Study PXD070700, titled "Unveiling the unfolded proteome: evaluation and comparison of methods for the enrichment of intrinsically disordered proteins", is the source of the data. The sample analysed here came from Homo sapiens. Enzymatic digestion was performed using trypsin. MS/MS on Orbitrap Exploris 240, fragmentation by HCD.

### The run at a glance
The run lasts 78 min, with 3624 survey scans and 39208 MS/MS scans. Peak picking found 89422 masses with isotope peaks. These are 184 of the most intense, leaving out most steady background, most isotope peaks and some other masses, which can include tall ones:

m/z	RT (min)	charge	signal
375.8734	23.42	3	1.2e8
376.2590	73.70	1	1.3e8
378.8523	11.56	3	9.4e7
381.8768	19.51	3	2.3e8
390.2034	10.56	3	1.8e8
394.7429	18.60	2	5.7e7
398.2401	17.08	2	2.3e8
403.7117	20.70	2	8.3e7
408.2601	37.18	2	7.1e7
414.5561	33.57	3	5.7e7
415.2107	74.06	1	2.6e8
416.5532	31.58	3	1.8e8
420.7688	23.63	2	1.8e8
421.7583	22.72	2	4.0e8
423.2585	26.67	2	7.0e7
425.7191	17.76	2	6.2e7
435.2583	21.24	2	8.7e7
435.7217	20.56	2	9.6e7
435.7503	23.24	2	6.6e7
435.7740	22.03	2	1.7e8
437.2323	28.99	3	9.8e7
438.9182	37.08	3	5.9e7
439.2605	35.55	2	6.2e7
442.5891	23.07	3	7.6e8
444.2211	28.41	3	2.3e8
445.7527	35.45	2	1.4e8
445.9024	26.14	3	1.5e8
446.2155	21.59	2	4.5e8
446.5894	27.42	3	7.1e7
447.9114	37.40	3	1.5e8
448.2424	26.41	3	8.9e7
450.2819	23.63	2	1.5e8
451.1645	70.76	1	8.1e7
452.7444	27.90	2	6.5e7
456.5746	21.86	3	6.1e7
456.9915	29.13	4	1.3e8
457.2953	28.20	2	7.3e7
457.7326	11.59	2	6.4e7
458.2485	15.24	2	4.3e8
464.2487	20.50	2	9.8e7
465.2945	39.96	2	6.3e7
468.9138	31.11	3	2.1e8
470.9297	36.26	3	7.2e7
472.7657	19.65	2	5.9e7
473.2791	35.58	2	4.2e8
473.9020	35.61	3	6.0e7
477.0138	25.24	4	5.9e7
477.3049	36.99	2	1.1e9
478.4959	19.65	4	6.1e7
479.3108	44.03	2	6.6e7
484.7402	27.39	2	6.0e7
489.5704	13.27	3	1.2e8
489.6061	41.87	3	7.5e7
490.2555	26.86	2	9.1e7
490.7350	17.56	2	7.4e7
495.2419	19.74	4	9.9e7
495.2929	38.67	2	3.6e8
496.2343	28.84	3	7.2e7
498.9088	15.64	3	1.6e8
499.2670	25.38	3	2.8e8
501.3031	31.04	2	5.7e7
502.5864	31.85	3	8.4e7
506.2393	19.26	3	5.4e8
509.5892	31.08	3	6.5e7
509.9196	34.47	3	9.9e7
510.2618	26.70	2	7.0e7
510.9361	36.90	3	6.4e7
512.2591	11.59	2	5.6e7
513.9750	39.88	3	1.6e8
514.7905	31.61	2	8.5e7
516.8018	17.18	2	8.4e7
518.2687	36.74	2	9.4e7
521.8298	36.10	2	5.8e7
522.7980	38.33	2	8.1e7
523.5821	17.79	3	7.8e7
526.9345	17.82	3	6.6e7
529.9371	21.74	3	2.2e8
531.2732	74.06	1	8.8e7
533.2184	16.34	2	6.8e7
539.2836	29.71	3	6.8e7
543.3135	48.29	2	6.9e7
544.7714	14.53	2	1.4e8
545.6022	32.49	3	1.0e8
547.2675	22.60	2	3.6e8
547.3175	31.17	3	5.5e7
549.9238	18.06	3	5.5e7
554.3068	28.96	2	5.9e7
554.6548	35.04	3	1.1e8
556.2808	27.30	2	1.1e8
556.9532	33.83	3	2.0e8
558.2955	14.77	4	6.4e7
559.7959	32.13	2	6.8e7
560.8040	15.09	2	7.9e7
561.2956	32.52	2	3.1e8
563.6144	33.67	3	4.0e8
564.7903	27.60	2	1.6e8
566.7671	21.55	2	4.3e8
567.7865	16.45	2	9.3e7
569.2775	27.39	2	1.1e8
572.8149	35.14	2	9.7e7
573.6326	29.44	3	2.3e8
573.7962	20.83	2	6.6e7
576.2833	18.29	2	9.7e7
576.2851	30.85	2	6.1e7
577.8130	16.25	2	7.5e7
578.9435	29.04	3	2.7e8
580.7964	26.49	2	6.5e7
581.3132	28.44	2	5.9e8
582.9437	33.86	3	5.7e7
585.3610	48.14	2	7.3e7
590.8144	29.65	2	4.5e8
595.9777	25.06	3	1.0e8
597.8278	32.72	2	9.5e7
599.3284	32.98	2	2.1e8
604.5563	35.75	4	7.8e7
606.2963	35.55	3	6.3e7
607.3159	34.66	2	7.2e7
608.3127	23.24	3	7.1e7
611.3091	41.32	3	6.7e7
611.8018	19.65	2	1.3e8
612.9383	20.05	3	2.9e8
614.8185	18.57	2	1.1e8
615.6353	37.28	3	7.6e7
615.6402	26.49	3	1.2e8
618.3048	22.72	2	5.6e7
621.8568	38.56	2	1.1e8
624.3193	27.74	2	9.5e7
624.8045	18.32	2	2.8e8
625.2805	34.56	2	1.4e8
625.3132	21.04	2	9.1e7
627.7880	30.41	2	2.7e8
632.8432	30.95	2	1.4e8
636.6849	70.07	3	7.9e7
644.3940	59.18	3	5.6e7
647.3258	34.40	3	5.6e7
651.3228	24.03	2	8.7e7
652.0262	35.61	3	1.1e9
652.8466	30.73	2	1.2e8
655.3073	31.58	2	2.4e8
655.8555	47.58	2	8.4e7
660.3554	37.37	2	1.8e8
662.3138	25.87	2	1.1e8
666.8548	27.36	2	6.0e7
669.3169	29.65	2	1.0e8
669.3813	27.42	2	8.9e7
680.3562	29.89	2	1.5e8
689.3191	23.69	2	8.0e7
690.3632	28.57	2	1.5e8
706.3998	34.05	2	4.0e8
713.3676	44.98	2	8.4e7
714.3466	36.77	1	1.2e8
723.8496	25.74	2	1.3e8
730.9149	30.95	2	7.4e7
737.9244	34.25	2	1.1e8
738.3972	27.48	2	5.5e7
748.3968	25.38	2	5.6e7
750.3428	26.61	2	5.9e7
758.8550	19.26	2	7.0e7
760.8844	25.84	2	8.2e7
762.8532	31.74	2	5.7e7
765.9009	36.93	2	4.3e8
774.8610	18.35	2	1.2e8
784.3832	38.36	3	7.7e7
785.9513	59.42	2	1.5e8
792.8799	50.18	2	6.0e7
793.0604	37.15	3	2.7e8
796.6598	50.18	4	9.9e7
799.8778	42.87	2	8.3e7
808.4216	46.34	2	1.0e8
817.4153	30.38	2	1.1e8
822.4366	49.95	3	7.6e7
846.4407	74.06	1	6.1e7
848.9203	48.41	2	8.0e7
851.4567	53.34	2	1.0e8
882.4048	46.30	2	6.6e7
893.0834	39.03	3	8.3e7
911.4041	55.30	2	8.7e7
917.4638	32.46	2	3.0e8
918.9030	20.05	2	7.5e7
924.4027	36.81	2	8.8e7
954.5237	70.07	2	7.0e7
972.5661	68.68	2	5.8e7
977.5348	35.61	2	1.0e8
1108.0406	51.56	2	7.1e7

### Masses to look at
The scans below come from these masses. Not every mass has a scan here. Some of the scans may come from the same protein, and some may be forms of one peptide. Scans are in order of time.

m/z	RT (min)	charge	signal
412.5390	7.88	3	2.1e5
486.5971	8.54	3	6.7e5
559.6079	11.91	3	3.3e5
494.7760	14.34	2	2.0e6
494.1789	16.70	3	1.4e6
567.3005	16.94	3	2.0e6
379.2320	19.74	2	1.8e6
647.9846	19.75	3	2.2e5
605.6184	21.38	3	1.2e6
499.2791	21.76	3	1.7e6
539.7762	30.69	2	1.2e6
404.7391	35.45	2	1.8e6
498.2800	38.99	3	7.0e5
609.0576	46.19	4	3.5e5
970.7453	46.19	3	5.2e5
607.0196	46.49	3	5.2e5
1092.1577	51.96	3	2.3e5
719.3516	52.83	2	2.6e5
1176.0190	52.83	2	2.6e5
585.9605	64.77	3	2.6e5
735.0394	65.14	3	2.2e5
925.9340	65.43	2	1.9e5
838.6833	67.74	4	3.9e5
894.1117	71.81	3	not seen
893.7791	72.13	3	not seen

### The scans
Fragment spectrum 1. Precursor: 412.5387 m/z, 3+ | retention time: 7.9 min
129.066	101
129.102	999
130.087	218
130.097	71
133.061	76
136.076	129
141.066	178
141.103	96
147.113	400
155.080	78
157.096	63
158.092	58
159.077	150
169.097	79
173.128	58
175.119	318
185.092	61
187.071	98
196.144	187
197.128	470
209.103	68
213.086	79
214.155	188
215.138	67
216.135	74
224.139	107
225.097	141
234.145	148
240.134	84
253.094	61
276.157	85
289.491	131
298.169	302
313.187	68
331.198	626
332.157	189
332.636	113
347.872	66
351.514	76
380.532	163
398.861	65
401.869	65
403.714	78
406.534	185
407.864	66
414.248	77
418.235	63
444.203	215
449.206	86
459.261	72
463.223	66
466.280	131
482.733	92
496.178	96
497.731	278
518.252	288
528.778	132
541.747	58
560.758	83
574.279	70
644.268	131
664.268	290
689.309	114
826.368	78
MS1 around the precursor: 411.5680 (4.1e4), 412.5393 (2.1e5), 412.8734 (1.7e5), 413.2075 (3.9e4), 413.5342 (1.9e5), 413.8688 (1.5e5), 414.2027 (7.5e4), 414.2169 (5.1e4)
Annotation:
m/z 147.113: y1
m/z 234.145: y2
m/z 331.198: y3
m/z 574.279: y5
m/z 689.309: y6
m/z 826.368: y7
m/z 449.206: y8 2+
m/z 497.731: y9 2+
m/z 332.157: y9 3+
m/z 129.102: y1-H2O
m/z 130.087: y1-NH3
m/z 216.135: y2-H2O
m/z 313.187: y3-H2O
m/z 157.096: y3-H2O 2+
m/z 224.139: b2-H2O
m/z 444.203: b8-H2O 2+
m/z 214.155: a2
m/z 406.534: prec-H2O 3+
m/z 496.178: int HDQD
m/z 664.268: int PAHDQD
Putative peptide: QLPAHDQDPSK (prob. 99%)
Protein: Testin (TES, Q9UGI8)

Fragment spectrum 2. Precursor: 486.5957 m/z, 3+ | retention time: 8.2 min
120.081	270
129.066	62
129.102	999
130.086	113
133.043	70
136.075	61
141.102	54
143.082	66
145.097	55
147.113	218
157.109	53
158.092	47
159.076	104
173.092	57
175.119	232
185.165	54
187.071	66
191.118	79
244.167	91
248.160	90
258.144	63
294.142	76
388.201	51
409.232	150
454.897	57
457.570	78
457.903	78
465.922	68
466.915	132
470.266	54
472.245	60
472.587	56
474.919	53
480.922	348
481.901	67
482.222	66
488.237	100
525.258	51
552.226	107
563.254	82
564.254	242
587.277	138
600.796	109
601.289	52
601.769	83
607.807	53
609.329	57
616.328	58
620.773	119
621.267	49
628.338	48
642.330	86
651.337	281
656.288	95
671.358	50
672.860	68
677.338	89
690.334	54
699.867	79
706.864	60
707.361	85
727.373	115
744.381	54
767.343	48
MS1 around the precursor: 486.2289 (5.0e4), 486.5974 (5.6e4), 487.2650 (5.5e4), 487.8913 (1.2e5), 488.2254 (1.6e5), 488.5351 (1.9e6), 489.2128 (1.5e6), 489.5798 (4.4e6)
Annotation:
m/z 175.119: y1
m/z 587.277: b6
m/z 472.245: b9 2+
m/z 642.330: b13 2+
m/z 157.109: y1-H2O
m/z 158.092: y1-NH3
m/z 628.338: y12-H2O 2+
m/z 480.922: prec-NH3 3+
Putative peptide: ALGVMDDLKSGVPR (prob. 40%)
Protein: Alpha-1,3-mannosyl-glycoprotein 2-beta-N-acetylglucosaminyltransferase (MGAT1, P26572), if the peptide is right

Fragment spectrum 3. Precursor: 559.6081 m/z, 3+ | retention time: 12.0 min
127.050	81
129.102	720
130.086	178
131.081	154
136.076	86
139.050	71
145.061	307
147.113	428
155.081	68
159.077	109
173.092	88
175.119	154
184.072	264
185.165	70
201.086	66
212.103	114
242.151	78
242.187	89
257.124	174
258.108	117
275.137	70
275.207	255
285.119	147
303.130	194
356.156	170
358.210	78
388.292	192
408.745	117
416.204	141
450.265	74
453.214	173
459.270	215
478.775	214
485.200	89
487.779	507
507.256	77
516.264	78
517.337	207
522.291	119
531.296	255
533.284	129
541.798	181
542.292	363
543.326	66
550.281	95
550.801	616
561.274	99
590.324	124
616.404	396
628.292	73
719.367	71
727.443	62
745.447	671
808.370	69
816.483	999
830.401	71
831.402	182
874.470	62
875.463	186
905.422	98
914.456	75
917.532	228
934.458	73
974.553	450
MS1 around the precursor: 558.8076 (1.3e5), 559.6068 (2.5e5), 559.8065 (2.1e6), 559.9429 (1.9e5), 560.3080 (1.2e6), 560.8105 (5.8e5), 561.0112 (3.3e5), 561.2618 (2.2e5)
Annotation:
m/z 175.119: y1
m/z 590.324: y5
m/z 719.367: y6
m/z 934.458: y9
m/z 516.264: y10 2+
m/z 173.092: b3 2+
m/z 358.210: y3-NH3
m/z 507.256: y10-H2O 2+
m/z 628.292: b6-H2O
Putative peptide: ESKETAPGGTESQSLR (prob. 90%)
Protein: Rho GTPase-activating protein 18 (ARHGAP18, Q8N392)
Likely co-fragmented peptide: GSGTAEVELKK [z=2] - b2 145.061, y1 147.113, y2 275.207, b4 303.130, y3 388.292, y4 517.337, y5 616.404, y6 745.447, y7 816.483, y8 917.532, y9 974.553

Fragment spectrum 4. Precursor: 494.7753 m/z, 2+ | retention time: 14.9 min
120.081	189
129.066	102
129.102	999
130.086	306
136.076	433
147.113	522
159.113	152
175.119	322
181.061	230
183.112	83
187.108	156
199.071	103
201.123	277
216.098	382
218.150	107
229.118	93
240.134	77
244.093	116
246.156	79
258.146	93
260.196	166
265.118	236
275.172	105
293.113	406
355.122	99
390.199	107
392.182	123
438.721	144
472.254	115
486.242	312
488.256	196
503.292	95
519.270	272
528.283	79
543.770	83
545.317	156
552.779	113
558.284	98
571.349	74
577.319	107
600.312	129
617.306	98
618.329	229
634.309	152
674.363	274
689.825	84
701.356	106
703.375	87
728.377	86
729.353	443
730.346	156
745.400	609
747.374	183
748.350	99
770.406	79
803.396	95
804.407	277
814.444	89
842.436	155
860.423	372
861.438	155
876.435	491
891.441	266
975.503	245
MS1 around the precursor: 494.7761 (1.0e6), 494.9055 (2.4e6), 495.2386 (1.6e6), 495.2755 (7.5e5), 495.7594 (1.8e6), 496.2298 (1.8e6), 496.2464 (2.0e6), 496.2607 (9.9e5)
Annotation:
m/z 147.113: y1
m/z 260.196: y2
m/z 472.254: b4
m/z 600.312: b5
m/z 729.353: b6
m/z 842.436: b7
m/z 129.102: y1-H2O
m/z 130.086: y1-NH3
m/z 728.377: y6-NH3
m/z 701.356: a6
m/z 814.444: a7
Putative peptide: SRLDQELK (prob. 80%)
Likely co-fragmented peptide: SQYEVMAEQNRK [z=3] - b2 216.098, y4 545.317, y6 745.400, y7 876.435, y8 975.503

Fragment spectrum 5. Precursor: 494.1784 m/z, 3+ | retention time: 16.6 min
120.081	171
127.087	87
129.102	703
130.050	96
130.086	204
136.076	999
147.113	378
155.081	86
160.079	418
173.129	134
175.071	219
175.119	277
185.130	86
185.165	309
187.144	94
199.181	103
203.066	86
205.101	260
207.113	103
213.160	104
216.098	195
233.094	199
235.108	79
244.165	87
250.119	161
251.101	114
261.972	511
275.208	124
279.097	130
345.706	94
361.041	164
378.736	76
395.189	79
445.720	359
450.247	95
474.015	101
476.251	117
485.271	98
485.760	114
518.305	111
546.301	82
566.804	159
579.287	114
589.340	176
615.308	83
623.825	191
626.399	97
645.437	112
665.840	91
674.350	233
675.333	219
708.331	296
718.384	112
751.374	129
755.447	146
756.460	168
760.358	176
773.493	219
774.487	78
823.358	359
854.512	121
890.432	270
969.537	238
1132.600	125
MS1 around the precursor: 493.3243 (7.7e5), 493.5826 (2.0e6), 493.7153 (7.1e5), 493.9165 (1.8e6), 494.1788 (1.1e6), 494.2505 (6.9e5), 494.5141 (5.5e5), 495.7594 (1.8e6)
Annotation: no assignments
Putative peptide: not identified

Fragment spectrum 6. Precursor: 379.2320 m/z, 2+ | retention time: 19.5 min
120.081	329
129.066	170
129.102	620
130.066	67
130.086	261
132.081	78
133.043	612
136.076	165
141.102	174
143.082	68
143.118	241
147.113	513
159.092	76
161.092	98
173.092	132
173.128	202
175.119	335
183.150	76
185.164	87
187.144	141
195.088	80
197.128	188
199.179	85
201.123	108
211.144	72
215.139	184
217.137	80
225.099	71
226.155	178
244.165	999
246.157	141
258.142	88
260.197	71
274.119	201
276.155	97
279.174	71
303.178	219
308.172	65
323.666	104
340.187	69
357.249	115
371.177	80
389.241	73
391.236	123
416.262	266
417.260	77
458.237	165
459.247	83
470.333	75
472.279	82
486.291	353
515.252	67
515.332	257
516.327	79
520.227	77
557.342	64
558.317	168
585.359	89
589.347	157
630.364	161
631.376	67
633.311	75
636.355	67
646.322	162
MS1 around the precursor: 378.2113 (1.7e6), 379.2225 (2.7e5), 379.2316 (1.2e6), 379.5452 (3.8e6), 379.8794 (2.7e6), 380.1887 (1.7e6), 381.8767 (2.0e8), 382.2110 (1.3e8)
Annotation:
m/z 147.113: y1
m/z 260.197: y2
m/z 357.249: y3
m/z 558.317: y5
m/z 129.102: y1-H2O
m/z 130.086: y1-NH3
Putative peptide: KANSPLK (prob. 75%)
Protein: Vam6/Vps39-like protein (VPS39, Q96JC1), if the peptide is right

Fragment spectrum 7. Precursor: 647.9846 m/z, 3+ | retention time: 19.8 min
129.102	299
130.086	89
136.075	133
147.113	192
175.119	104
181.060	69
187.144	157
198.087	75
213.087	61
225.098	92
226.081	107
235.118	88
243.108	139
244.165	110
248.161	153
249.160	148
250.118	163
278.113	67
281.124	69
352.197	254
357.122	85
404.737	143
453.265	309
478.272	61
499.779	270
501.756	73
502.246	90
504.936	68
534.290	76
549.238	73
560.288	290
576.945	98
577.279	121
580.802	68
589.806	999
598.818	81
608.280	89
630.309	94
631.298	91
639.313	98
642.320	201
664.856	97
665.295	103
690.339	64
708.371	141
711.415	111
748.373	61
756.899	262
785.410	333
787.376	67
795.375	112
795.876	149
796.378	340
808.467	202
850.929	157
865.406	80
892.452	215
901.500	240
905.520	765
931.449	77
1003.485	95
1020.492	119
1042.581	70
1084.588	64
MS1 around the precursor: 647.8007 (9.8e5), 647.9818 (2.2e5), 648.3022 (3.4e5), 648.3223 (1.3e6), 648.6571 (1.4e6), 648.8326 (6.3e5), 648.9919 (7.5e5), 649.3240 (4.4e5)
Annotation:
m/z 175.119: y1
m/z 711.415: y6
m/z 808.467: y7
m/z 404.737: y7 2+
m/z 905.520: y8
m/z 453.265: y8 2+
m/z 1042.581: y9
m/z 664.856: y12 2+
m/z 708.371: y13 2+
m/z 756.899: y14 2+
m/z 785.410: y15 2+
m/z 226.081: b2
m/z 198.087: a2
m/z 608.280: int PSGQTH
Putative peptide: [Gln->pyro-Glu]-QNM[Oxidation]GPSGQTHPPPQTLPR (prob. 90%)
Protein: RNA-binding protein 12 (RBM12, Q9NTZ6)

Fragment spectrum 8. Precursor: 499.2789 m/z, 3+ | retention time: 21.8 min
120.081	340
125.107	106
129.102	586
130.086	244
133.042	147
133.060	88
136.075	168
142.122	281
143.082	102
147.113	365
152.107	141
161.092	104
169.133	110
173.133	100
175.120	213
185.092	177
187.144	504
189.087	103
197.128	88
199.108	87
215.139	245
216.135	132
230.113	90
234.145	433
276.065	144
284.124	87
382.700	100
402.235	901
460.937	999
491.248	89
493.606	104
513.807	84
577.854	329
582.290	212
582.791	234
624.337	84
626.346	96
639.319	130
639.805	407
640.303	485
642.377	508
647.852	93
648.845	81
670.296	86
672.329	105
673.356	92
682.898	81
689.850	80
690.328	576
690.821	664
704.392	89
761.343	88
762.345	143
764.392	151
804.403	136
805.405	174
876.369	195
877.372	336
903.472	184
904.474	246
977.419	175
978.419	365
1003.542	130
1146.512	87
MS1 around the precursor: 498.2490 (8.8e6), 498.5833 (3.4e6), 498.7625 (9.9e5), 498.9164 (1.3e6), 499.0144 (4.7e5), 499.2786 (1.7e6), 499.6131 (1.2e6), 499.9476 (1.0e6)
Annotation:
m/z 175.120: y1
m/z 513.807: y9 2+
m/z 577.854: y10 2+
m/z 642.377: y11 2+
m/z 460.937: y12 3+
m/z 185.092: a2
m/z 493.606: prec-NH3 3+
Putative peptide: DPEKRPTAAELLR (prob. 90%)
Protein: Serine/threonine-protein kinase OSR1 (OXSR1, O95747)

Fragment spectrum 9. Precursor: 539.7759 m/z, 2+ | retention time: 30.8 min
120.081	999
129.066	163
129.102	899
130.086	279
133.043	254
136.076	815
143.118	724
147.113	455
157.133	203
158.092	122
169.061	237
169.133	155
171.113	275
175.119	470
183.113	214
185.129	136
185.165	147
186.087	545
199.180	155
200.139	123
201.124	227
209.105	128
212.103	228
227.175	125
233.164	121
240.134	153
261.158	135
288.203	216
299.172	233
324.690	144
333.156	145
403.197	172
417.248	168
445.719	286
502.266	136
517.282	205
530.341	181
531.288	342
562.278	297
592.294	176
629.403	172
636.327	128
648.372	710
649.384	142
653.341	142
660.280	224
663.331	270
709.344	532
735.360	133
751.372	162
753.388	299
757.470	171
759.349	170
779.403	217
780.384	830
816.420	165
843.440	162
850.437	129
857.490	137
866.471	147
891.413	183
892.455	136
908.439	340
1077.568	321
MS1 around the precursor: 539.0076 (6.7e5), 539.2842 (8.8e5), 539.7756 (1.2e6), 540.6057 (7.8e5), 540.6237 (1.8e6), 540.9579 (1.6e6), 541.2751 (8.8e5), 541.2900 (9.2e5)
Annotation:
m/z 175.119: y1
m/z 288.203: y2
m/z 562.278: y4
m/z 709.344: y5
m/z 780.384: y6
m/z 908.439: y7
m/z 171.113: b2
m/z 299.172: b3
m/z 517.282: b5
m/z 158.092: y1-NH3
m/z 891.413: y7-NH3
m/z 660.280: b6-NH3
m/z 143.118: a2
m/z 120.081: immonium F
m/z 133.043: immonium C(cam)
Putative peptide: GLQAFC[Carbamidomethyl]NLR (prob. 99%)
Protein: Ras GTPase-activating protein 1 (RASA1, P20936)

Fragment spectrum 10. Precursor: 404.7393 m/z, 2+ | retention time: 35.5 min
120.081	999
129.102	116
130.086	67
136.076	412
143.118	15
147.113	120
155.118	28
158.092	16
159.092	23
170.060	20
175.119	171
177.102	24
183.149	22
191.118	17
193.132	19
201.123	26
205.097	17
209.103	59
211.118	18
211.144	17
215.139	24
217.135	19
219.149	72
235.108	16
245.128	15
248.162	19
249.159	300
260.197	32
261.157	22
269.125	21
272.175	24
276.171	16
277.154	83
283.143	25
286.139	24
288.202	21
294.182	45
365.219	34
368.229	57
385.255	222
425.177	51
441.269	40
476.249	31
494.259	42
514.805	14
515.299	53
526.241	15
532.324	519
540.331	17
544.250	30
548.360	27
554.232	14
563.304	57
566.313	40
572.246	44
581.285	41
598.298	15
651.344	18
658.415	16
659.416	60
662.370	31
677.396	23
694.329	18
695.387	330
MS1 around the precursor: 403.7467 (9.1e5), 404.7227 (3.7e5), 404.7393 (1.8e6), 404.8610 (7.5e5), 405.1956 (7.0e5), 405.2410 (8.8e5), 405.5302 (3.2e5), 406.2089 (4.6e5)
Annotation:
m/z 147.113: y1
m/z 294.182: y2
m/z 365.219: y3
m/z 695.387: y6
m/z 245.128: b2
m/z 515.299: b5
m/z 662.370: b6
m/z 129.102: y1-H2O
m/z 130.086: y1-NH3
m/z 276.171: y2-H2O
m/z 277.154: y2-NH3
m/z 217.135: a2
m/z 120.081: immonium F
Putative peptide: IMAKAFK (prob. 90%)
Protein: CCR4-NOT transcription complex subunit 11 (CNOT11, Q9UKZ1)

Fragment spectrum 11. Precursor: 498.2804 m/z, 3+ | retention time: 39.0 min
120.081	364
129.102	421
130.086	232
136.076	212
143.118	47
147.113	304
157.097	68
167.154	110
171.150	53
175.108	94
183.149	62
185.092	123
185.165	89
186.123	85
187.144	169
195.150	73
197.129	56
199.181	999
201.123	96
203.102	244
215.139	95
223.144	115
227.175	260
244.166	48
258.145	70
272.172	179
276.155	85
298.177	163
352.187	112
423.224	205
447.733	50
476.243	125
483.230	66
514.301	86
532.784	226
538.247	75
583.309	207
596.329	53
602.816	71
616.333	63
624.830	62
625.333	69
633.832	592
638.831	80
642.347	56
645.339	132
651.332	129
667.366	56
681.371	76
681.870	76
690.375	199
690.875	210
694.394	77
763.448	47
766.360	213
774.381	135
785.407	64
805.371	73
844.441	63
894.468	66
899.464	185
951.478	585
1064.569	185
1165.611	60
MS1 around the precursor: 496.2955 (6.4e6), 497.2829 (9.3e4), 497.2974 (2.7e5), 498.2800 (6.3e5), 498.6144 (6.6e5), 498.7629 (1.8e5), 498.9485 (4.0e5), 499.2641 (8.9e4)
Annotation:
m/z 147.113: y1
m/z 276.155: y2
m/z 423.224: y3
m/z 538.247: y4
m/z 651.332: y5
m/z 766.360: y6
m/z 447.733: y7 2+
m/z 951.478: y8
m/z 476.243: y8 2+
m/z 1064.569: y9
m/z 532.784: y9 2+
m/z 1165.611: y10
m/z 583.309: y10 2+
m/z 633.832: y11 2+
m/z 690.375: y12 2+
m/z 227.175: b2
m/z 129.102: y1-H2O
m/z 130.086: y1-NH3
m/z 258.145: y2-H2O
m/z 624.830: y11-H2O 2+
m/z 681.371: y12-H2O 2+
m/z 199.181: a2
m/z 175.108: int TT-CO
m/z 185.092: int TT-H2O
m/z 186.123: int GK
m/z 187.144: int LT-CO
m/z 197.129: int LT-H2O
m/z 203.102: int TT
m/z 215.139: int LT
m/z 120.081: immonium F
m/z 625.333: y11-H2O 2+ M+1
m/z 681.870: y12-H2O 2+ M+1
m/z 690.875: y12 2+ M+1
Putative peptide: LLTTIGKDLDFEK (prob. 99%)
Protein: Eukaryotic translation initiation factor 4 gamma 1 (EIF4G1, Q04637) (or a close relative)

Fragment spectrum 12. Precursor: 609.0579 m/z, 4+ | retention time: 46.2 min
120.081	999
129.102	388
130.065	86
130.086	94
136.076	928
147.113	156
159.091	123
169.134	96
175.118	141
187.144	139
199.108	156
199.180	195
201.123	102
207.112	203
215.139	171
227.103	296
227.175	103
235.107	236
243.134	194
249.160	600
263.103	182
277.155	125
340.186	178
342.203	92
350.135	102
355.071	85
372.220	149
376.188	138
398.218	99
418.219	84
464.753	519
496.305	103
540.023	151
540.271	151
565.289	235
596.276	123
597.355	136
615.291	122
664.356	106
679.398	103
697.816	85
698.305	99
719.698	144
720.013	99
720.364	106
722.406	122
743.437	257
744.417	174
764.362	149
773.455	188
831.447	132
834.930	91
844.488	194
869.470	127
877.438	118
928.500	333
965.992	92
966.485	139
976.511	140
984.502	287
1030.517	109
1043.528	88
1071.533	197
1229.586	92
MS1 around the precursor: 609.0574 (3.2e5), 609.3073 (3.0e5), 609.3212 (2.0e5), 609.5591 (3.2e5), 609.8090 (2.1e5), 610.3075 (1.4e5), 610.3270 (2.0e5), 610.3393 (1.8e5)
Annotation:
m/z 175.118: y1
m/z 496.305: y4
m/z 597.355: y5
m/z 744.417: y6
m/z 831.447: y7
m/z 928.500: y8
m/z 464.753: y8 2+
m/z 1043.528: y9
m/z 965.992: y17 2+
m/z 1030.517: y18 2+
m/z 719.698: y19 3+
m/z 540.023: y19 4+
m/z 277.155: b2
m/z 834.930: y15-H2O 2+
m/z 249.160: a2
m/z 340.186: int LPE
m/z 120.081: immonium F
m/z 136.076: immonium Y
m/z 540.271: y19 4+ M+1
m/z 966.485: y17 2+ M+1
Putative peptide: YLPELMAEKDSLDPSFTHALR (prob. 99%)
Protein: KH domain-containing, RNA-binding, signal transduction-associated protein 3 (KHDRBS3, O75525)

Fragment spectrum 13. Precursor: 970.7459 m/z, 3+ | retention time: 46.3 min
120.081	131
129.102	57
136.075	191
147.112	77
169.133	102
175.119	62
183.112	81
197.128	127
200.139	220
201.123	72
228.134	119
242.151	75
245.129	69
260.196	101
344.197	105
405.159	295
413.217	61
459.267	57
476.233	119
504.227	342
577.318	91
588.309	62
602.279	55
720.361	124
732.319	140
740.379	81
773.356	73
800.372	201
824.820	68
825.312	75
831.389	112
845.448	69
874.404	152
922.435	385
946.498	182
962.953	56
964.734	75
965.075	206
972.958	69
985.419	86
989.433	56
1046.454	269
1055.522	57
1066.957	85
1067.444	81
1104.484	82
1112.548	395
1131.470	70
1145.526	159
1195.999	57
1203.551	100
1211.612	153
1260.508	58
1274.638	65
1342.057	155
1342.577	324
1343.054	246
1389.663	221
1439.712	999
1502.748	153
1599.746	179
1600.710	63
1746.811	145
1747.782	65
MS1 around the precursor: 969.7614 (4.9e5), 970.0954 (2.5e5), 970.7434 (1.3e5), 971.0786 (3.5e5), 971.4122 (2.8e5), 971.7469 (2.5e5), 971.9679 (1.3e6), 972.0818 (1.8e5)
Annotation:
m/z 175.119: y1
m/z 773.356: y6
m/z 874.404: y7
m/z 989.433: y8
m/z 1046.454: y9
m/z 1145.526: y10
m/z 985.419: y18 2+
m/z 1066.957: y19 2+
m/z 1131.470: y20 2+
m/z 1195.999: y21 2+
m/z 1260.508: y22 2+
m/z 1342.057: y23 2+
m/z 228.134: b2
m/z 1342.577: y12-NH3
m/z 200.139: a2
m/z 964.734: prec-H2O 3+
m/z 965.075: prec-NH3 3+
m/z 136.075: immonium Y
Putative peptide: QVYEEEYGSSLEDDVVGDTSGYYQR + a sodium ion in place of a proton (+21.982 Da) (site open) (prob. 90%)
Protein: Annexin A5 (ANXA5, P08758)

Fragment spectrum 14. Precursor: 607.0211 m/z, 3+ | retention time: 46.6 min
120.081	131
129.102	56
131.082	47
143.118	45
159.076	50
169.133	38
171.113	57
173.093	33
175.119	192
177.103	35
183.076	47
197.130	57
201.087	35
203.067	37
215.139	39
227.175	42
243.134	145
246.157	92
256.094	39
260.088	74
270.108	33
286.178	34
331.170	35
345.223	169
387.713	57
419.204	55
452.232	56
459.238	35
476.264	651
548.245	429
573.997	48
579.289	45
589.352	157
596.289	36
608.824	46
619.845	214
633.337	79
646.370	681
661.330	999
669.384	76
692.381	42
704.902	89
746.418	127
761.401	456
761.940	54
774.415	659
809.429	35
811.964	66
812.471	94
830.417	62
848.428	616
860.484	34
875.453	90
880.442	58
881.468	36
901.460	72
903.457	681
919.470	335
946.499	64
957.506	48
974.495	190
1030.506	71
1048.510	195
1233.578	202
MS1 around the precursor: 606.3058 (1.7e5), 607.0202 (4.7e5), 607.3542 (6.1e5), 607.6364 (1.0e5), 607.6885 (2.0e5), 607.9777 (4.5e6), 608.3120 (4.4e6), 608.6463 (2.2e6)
Annotation:
m/z 175.119: y1
m/z 957.506: y8
m/z 619.845: y11 2+
m/z 669.384: y12 2+
m/z 704.902: y13 2+
m/z 811.964: y15 2+
m/z 860.484: y16 2+
m/z 573.997: y16 3+
m/z 197.130: b2
m/z 169.133: a2
m/z 812.471: y15 2+ M+1
Putative peptide: VPTLAVPAISLPDDVRR (prob. 90%)
Protein: DNA (cytosine-5)-methyltransferase 1 (DNMT1, P26358)
Likely co-fragmented peptide: RFDEILEASDGIMVAR [z=3] - y2 246.157, y3 345.223, b3 419.204, y4 476.264, b4 548.245, y5 589.352, y6 646.370, b5 661.330, y7 761.401, b6 774.415, y8 848.428, b7 903.457, y9 919.470, b8 974.495, y10 1048.510, b11 1233.578

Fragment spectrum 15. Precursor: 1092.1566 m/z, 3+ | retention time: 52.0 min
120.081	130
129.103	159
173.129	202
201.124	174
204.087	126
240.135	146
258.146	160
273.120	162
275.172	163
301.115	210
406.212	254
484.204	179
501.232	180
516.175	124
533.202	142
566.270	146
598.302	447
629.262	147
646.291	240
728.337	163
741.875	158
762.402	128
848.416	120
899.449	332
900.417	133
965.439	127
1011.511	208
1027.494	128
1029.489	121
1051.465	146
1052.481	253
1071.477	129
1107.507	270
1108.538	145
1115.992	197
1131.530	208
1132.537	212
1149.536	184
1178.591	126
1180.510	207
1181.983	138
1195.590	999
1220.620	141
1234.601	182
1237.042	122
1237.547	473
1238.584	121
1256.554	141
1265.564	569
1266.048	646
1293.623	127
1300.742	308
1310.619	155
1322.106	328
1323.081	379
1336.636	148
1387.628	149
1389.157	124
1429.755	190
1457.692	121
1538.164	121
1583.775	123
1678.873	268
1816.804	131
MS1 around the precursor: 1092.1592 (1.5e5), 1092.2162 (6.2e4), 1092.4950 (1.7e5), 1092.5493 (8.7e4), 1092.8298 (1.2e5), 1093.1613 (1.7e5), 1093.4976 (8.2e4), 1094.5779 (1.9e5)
Annotation:
m/z 275.172: y2
m/z 406.212: y3
m/z 899.449: y7
m/z 1027.494: y8
m/z 1195.590: y10
m/z 598.302: y10 2+
m/z 1310.619: y11
m/z 1457.692: y12
m/z 1816.804: y15
m/z 965.439: y16 2+
m/z 1051.465: y18 2+
m/z 1115.992: y19 2+
m/z 1180.510: y20 2+
m/z 1237.042: y21 2+
m/z 1265.564: y22 2+
m/z 1322.106: y23 2+
m/z 1387.628: y24 2+
m/z 201.124: b2
m/z 258.146: b3
m/z 501.232: b5
m/z 129.103: y1-H2O
m/z 1256.554: y22-H2O 2+
m/z 240.135: b3-H2O
m/z 484.204: b5-NH3
m/z 728.337: b7-NH3
m/z 173.129: a2
m/z 273.120: int TGN
m/z 301.115: int GNE
m/z 120.081: immonium F
Putative peptide: VTGNEMLGLEEGDLEDDFDPAQHDQLMQK (prob. 99%)
Protein: Protein KRI1 homolog (KRI1, Q8N9T8)

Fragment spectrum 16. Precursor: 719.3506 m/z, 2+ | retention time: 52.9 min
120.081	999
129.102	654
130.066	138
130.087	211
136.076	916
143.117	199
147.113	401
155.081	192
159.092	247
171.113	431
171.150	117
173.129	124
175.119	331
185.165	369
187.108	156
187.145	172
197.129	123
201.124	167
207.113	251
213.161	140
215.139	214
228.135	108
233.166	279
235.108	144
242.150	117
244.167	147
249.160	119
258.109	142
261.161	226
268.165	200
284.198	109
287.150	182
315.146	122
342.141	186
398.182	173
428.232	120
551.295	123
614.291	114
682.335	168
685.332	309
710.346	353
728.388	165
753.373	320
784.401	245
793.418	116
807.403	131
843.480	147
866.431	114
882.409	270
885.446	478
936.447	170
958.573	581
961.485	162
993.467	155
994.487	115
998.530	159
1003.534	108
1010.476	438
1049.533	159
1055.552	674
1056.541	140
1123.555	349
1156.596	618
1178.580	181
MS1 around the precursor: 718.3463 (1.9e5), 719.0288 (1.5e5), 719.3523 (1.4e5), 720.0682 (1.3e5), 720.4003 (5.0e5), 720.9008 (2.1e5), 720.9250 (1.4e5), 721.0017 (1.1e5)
Annotation:
m/z 175.119: y1
m/z 551.295: y5
m/z 682.335: y6
m/z 753.373: y7
m/z 882.409: y8
m/z 1010.476: y9
m/z 1123.555: y10
m/z 315.146: b2
m/z 428.232: b3
m/z 685.332: b5
m/z 287.150: a2
m/z 710.346: prec-H2O 2+
m/z 120.081: immonium F
m/z 159.092: immonium W
Putative peptide: QWLQEAMSAAFR (prob. 99%)
Protein: Hsp70-binding protein 1 (HSPBP1, Q9NZL4)

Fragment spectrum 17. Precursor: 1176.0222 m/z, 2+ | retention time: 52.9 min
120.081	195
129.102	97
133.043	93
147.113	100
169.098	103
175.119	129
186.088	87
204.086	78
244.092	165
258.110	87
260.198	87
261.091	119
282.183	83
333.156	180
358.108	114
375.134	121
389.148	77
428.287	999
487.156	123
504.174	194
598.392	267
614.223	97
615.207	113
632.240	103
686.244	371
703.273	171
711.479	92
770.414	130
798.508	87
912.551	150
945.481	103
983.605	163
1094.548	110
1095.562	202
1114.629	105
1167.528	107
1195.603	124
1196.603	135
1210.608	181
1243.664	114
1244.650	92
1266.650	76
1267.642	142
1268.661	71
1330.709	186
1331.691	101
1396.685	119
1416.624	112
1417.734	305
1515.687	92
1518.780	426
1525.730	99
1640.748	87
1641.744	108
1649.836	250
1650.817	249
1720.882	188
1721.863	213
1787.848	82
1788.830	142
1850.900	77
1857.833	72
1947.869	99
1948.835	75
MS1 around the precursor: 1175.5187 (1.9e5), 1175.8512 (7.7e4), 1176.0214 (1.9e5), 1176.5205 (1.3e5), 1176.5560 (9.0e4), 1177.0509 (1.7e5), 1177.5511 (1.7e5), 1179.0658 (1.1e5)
Annotation:
m/z 147.113: y1
m/z 260.198: y2
m/z 428.287: y4
m/z 598.392: y6
m/z 711.479: y7
m/z 798.508: y8
m/z 912.551: y9
m/z 1114.629: y11
m/z 1243.664: y12
m/z 1330.709: y13
m/z 1417.734: y14
m/z 1518.780: y15
m/z 358.108: b3
m/z 487.156: b4
m/z 615.207: b5
m/z 686.244: b6
m/z 129.102: y1-H2O
m/z 1167.528: prec-NH3 2+
m/z 169.098: int PA
m/z 186.088: int AN
m/z 258.110: int EQ
m/z 261.091: int ME
m/z 282.183: int LPA
m/z 389.148: int MEQ
m/z 504.174: int DMEQ
Putative peptide: [Gln->pyro-Glu]-QDMEQAM[Oxidation]TSSEMANSLGLPALK (prob. 90%)
Protein: ADP-ribosylation factor-like protein 1 (ARL1, P40616)

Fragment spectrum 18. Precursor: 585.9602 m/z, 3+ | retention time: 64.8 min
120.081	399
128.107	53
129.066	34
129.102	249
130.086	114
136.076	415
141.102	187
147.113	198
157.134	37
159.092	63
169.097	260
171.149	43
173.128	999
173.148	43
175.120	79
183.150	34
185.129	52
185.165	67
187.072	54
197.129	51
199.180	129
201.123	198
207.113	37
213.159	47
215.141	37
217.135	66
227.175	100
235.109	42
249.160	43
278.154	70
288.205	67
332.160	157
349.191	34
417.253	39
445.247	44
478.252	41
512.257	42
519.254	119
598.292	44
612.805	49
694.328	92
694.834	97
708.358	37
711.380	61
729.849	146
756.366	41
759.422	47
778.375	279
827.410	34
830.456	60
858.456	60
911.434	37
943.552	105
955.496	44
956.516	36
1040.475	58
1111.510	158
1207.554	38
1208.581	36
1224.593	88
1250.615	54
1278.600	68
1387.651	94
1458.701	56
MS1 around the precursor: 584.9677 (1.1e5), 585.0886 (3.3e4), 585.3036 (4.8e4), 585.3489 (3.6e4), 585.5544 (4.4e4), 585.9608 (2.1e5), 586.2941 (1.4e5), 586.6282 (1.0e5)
Annotation:
m/z 147.113: y1
m/z 278.154: y2
m/z 349.191: y3
m/z 512.257: y4
m/z 1040.475: y8
m/z 1111.510: y9
m/z 1224.593: y10
m/z 612.805: y10 2+
m/z 1387.651: y11
m/z 694.328: y11 2+
m/z 1458.701: y12
m/z 729.849: y12 2+
m/z 778.375: y13 2+
m/z 519.254: y13 3+
m/z 201.123: b2
m/z 129.102: y1-H2O
m/z 130.086: y1-NH3
m/z 332.160: y3-NH3
m/z 1207.554: y10-NH3
m/z 173.128: a2
m/z 141.102: int PA-CO
m/z 157.134: int LA-CO
m/z 169.097: int PA
m/z 185.129: int LA
m/z 197.129: int TL-H2O
m/z 207.113: int AY-CO
m/z 215.141: int TL
m/z 235.109: int AY
m/z 445.247: int IPAY
m/z 136.076: immonium Y
m/z 694.834: y11 2+ M+1
Putative peptide: SIPAYLAETLYYAMK and a sodium ion in place of a proton (+21.982 Da), position not fixed by the fragments (prob. 90%)
Protein: Annexin A5 (ANXA5, P08758)

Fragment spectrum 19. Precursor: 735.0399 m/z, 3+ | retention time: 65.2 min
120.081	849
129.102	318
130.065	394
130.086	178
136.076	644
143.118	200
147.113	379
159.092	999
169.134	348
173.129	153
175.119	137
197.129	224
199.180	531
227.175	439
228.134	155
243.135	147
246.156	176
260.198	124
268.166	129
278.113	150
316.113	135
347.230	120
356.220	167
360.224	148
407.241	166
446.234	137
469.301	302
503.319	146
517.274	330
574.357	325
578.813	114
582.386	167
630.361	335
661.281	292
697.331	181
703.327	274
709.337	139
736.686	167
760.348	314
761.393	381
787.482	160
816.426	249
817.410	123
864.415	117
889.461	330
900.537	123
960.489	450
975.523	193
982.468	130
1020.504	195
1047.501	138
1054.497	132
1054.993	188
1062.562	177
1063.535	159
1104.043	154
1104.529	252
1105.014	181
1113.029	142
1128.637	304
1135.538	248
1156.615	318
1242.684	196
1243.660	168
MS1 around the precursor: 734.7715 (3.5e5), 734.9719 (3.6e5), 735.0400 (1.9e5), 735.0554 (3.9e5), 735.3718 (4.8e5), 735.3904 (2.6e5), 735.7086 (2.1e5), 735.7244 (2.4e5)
Annotation:
m/z 175.119: y1
m/z 246.156: y2
m/z 446.234: y4
m/z 517.274: y5
m/z 630.361: y6
m/z 761.393: y7
m/z 889.461: y8
m/z 960.489: y9
m/z 1156.615: y11
m/z 578.813: y11 2+
m/z 1243.660: y12
m/z 661.281: b5
m/z 760.348: b6
m/z 1047.501: b9
m/z 268.166: int PVA
Putative peptide: C[Carbamidomethyl]LC[Carbamidomethyl]NLVLSSPVAQMLAAEAR (prob. 99%)
Protein: Chaperone Ric-8A (RIC8A, Q9NPQ8)
Likely co-fragmented peptide: LGVHPLSC[Carbamidomethyl]HGWVLGEHGDSSVPVWSGMNVAGVSLK [z=5] - y1 147.113, y2 260.198, y3 347.230, b4 407.241, y5 503.319, y6 574.357, y11 1062.562

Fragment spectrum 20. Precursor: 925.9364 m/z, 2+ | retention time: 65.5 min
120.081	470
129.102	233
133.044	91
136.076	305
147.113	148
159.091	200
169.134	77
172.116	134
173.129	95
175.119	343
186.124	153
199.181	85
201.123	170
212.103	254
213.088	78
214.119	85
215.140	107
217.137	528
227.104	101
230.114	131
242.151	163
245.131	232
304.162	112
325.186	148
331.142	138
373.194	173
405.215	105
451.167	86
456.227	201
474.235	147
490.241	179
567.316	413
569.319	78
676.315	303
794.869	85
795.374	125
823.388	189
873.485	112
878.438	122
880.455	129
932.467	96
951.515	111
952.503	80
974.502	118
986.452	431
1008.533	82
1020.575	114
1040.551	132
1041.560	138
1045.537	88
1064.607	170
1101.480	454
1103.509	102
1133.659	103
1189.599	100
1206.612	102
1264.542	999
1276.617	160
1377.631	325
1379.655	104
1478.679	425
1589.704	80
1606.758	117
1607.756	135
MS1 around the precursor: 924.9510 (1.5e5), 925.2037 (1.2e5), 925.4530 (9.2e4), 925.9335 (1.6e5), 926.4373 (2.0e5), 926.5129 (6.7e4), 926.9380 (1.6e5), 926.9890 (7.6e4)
Annotation:
m/z 175.119: y1
m/z 304.162: y2
m/z 490.241: y3
m/z 676.315: y4
m/z 823.388: y5
m/z 986.452: y6
m/z 1101.480: y7
m/z 1264.542: y8
m/z 1377.631: y9
m/z 1478.679: y10
m/z 245.131: b2
m/z 373.194: b3
m/z 474.235: b4
m/z 1589.704: y11-NH3
m/z 794.869: y11-H2O 2+
m/z 456.227: b4-H2O
m/z 569.319: b5-H2O
m/z 217.137: a2
m/z 212.103: int QT-H2O
m/z 215.140: int TL
m/z 230.114: int QT
m/z 242.151: int LQ
m/z 120.081: immonium F
m/z 136.076: immonium Y
m/z 159.091: immonium W
m/z 795.374: y11-H2O 2+ M+1
Putative peptide: MLQTLYDYFWWER (prob. 99%)
Protein: Ceramide synthase 2 (CERS2, Q96G23)

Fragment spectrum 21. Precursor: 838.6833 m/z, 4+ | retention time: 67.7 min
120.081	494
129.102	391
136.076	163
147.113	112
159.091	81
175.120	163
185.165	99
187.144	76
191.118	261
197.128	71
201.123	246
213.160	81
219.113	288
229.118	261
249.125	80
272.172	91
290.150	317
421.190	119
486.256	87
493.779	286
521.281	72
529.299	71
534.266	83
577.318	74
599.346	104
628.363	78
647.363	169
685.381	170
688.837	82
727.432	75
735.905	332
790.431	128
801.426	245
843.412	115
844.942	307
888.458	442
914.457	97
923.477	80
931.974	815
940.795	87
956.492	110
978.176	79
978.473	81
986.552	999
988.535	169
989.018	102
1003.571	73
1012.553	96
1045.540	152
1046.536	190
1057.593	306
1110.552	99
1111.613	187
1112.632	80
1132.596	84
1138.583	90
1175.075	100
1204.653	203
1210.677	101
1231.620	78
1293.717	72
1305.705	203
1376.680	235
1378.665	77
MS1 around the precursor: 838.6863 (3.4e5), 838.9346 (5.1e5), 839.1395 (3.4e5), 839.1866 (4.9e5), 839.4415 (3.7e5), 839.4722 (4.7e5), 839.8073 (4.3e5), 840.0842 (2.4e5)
Annotation:
m/z 175.120: y1
m/z 628.363: y12 2+
m/z 685.381: y13 2+
m/z 735.905: y14 2+
m/z 801.426: y15 2+
m/z 844.942: y16 2+
m/z 888.458: y17 2+
m/z 931.974: y18 2+
m/z 1110.552: y21 2+
m/z 1175.075: y22 2+
m/z 1231.620: y23 2+
m/z 219.113: b2
m/z 290.150: b3
m/z 421.190: b4
m/z 647.363: b6
m/z 1003.571: b9
m/z 1132.596: b10
m/z 1376.680: b12
m/z 688.837: b12 2+
m/z 986.552: b9-NH3
m/z 493.779: b9-NH3 2+
m/z 191.118: a2
m/z 197.128: int PV
m/z 201.123: int IS
m/z 120.081: immonium F
Putative peptide: AFAMIIDKLEEDISSSMTNSTAASRPPVTLR (prob. 99%)
Protein: Poly(rC)-binding protein 2 (PCBP2, Q15366)
Likely co-fragmented peptide: VETGVLKPGMVVTFAPVNVTTEVK [z=3] - y1 147.113, b2 229.118, b5 486.256, y5 577.318, b7 727.432, y7 790.431, b10 1012.553, y10 1057.593, b11 1111.613, y11 1204.653, y12 1305.705

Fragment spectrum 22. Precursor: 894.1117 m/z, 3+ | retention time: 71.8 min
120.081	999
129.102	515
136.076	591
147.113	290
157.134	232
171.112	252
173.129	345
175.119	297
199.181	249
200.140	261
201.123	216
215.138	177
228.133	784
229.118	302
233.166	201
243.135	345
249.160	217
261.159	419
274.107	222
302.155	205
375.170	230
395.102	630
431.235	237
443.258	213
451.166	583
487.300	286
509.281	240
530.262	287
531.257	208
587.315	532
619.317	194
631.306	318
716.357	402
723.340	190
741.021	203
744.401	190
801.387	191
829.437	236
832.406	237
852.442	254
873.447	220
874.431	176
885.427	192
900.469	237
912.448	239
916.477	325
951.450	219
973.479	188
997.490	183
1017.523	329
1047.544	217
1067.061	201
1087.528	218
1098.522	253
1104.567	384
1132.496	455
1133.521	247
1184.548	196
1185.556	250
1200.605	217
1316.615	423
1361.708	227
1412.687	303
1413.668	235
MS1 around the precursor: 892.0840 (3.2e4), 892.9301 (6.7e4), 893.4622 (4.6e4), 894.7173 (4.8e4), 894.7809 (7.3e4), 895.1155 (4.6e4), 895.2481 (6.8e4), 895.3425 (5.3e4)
Annotation:
m/z 147.113: y1
m/z 261.159: y2
m/z 530.262: y5
m/z 631.306: y6
m/z 744.401: y7
m/z 873.447: y8
m/z 1087.528: y10
m/z 1200.605: y11
m/z 302.155: b3
m/z 1047.544: b10
m/z 1104.567: b11
m/z 129.102: y1-H2O
m/z 120.081: immonium F
Putative peptide: MGLIFEVAEGGFLDIDVEITGPDNK via the M+1 peak (prob. 90%)
Protein: Transmembrane emp24 domain-containing protein 2 (TMED2, Q15363)

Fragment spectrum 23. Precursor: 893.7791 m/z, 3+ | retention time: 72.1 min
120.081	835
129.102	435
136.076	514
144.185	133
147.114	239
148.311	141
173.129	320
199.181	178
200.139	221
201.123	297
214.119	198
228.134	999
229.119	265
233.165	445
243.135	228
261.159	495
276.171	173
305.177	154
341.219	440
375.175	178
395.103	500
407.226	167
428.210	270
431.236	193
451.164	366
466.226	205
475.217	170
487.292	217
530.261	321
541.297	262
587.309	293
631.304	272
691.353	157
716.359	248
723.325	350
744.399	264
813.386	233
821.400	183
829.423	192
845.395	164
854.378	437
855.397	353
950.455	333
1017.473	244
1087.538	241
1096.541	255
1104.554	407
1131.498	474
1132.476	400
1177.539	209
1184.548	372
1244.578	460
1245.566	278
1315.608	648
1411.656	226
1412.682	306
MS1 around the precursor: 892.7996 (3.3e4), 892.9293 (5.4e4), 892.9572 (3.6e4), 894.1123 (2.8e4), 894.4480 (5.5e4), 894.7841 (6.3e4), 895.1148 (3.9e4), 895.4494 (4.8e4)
Annotation:
m/z 147.114: y1
m/z 261.159: y2
m/z 530.261: y5
m/z 631.304: y6
m/z 744.399: y7
m/z 1087.538: y10
m/z 691.353: b6
m/z 1104.554: b11
m/z 129.102: y1-H2O
m/z 428.210: y8-H2O 2+
m/z 120.081: immonium F
Putative peptide: MGLIFEVAEGGFLDIDVEITGPDNK (prob. 90%)
Protein: Transmembrane emp24 domain-containing protein 2 (TMED2, Q15363)

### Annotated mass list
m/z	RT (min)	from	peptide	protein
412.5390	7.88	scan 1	QLPAHDQDPSK	TES
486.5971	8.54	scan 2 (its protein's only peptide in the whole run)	ALGVMDDLKSGVPR (only a guess)	MGAT1, if the peptide is right (rests on one peptide)
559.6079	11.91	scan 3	ESKETAPGGTESQSLR	ARHGAP18
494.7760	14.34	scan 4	SRLDQELK (uncertain)	-
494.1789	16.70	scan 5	unassigned	-
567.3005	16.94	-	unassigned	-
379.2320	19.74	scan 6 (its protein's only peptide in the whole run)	KANSPLK (uncertain)	VPS39, if the peptide is right (rests on one peptide)
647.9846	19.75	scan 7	[Gln->pyro-Glu]-QNM[Oxidation]GPSGQTHPPPQTLPR	RBM12
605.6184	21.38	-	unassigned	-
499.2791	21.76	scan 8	DPEKRPTAAELLR	OXSR1
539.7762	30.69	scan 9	GLQAFC[Carbamidomethyl]NLR	RASA1
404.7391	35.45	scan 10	IMAKAFK	CNOT11
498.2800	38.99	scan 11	LLTTIGKDLDFEK	EIF4G1 (or a close relative)
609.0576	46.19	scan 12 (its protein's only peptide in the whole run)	YLPELMAEKDSLDPSFTHALR	KHDRBS3 (rests on one peptide)
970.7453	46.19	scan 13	QVYEEEYGSSLEDDVVGDTSGYYQR + a sodium ion in place of a proton (+21.982 Da) (site open)	ANXA5
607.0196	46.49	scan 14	VPTLAVPAISLPDDVRR	DNMT1
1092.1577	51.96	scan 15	VTGNEMLGLEEGDLEDDFDPAQHDQLMQK	KRI1
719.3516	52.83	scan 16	QWLQEAMSAAFR	HSPBP1
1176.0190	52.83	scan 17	[Gln->pyro-Glu]-QDMEQAM[Oxidation]TSSEMANSLGLPALK	ARL1
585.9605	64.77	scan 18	SIPAYLAETLYYAMK and a sodium ion in place of a proton (+21.982 Da), position not fixed by the fragments	ANXA5
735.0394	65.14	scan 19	C[Carbamidomethyl]LC[Carbamidomethyl]NLVLSSPVAQMLAAEAR	RIC8A
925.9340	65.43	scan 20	MLQTLYDYFWWER	CERS2
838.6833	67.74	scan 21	AFAMIIDKLEEDISSSMTNSTAASRPPVTLR	PCBP2
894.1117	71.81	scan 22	MGLIFEVAEGGFLDIDVEITGPDNK via the M+1 peak	TMED2
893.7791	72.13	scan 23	MGLIFEVAEGGFLDIDVEITGPDNK	TMED2

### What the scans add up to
- Scans 13 and 18: 2 peptides of Annexin A5 (ANXA5, P08758). These scans cover residues 127-151 and 246-260 of its 320 residues.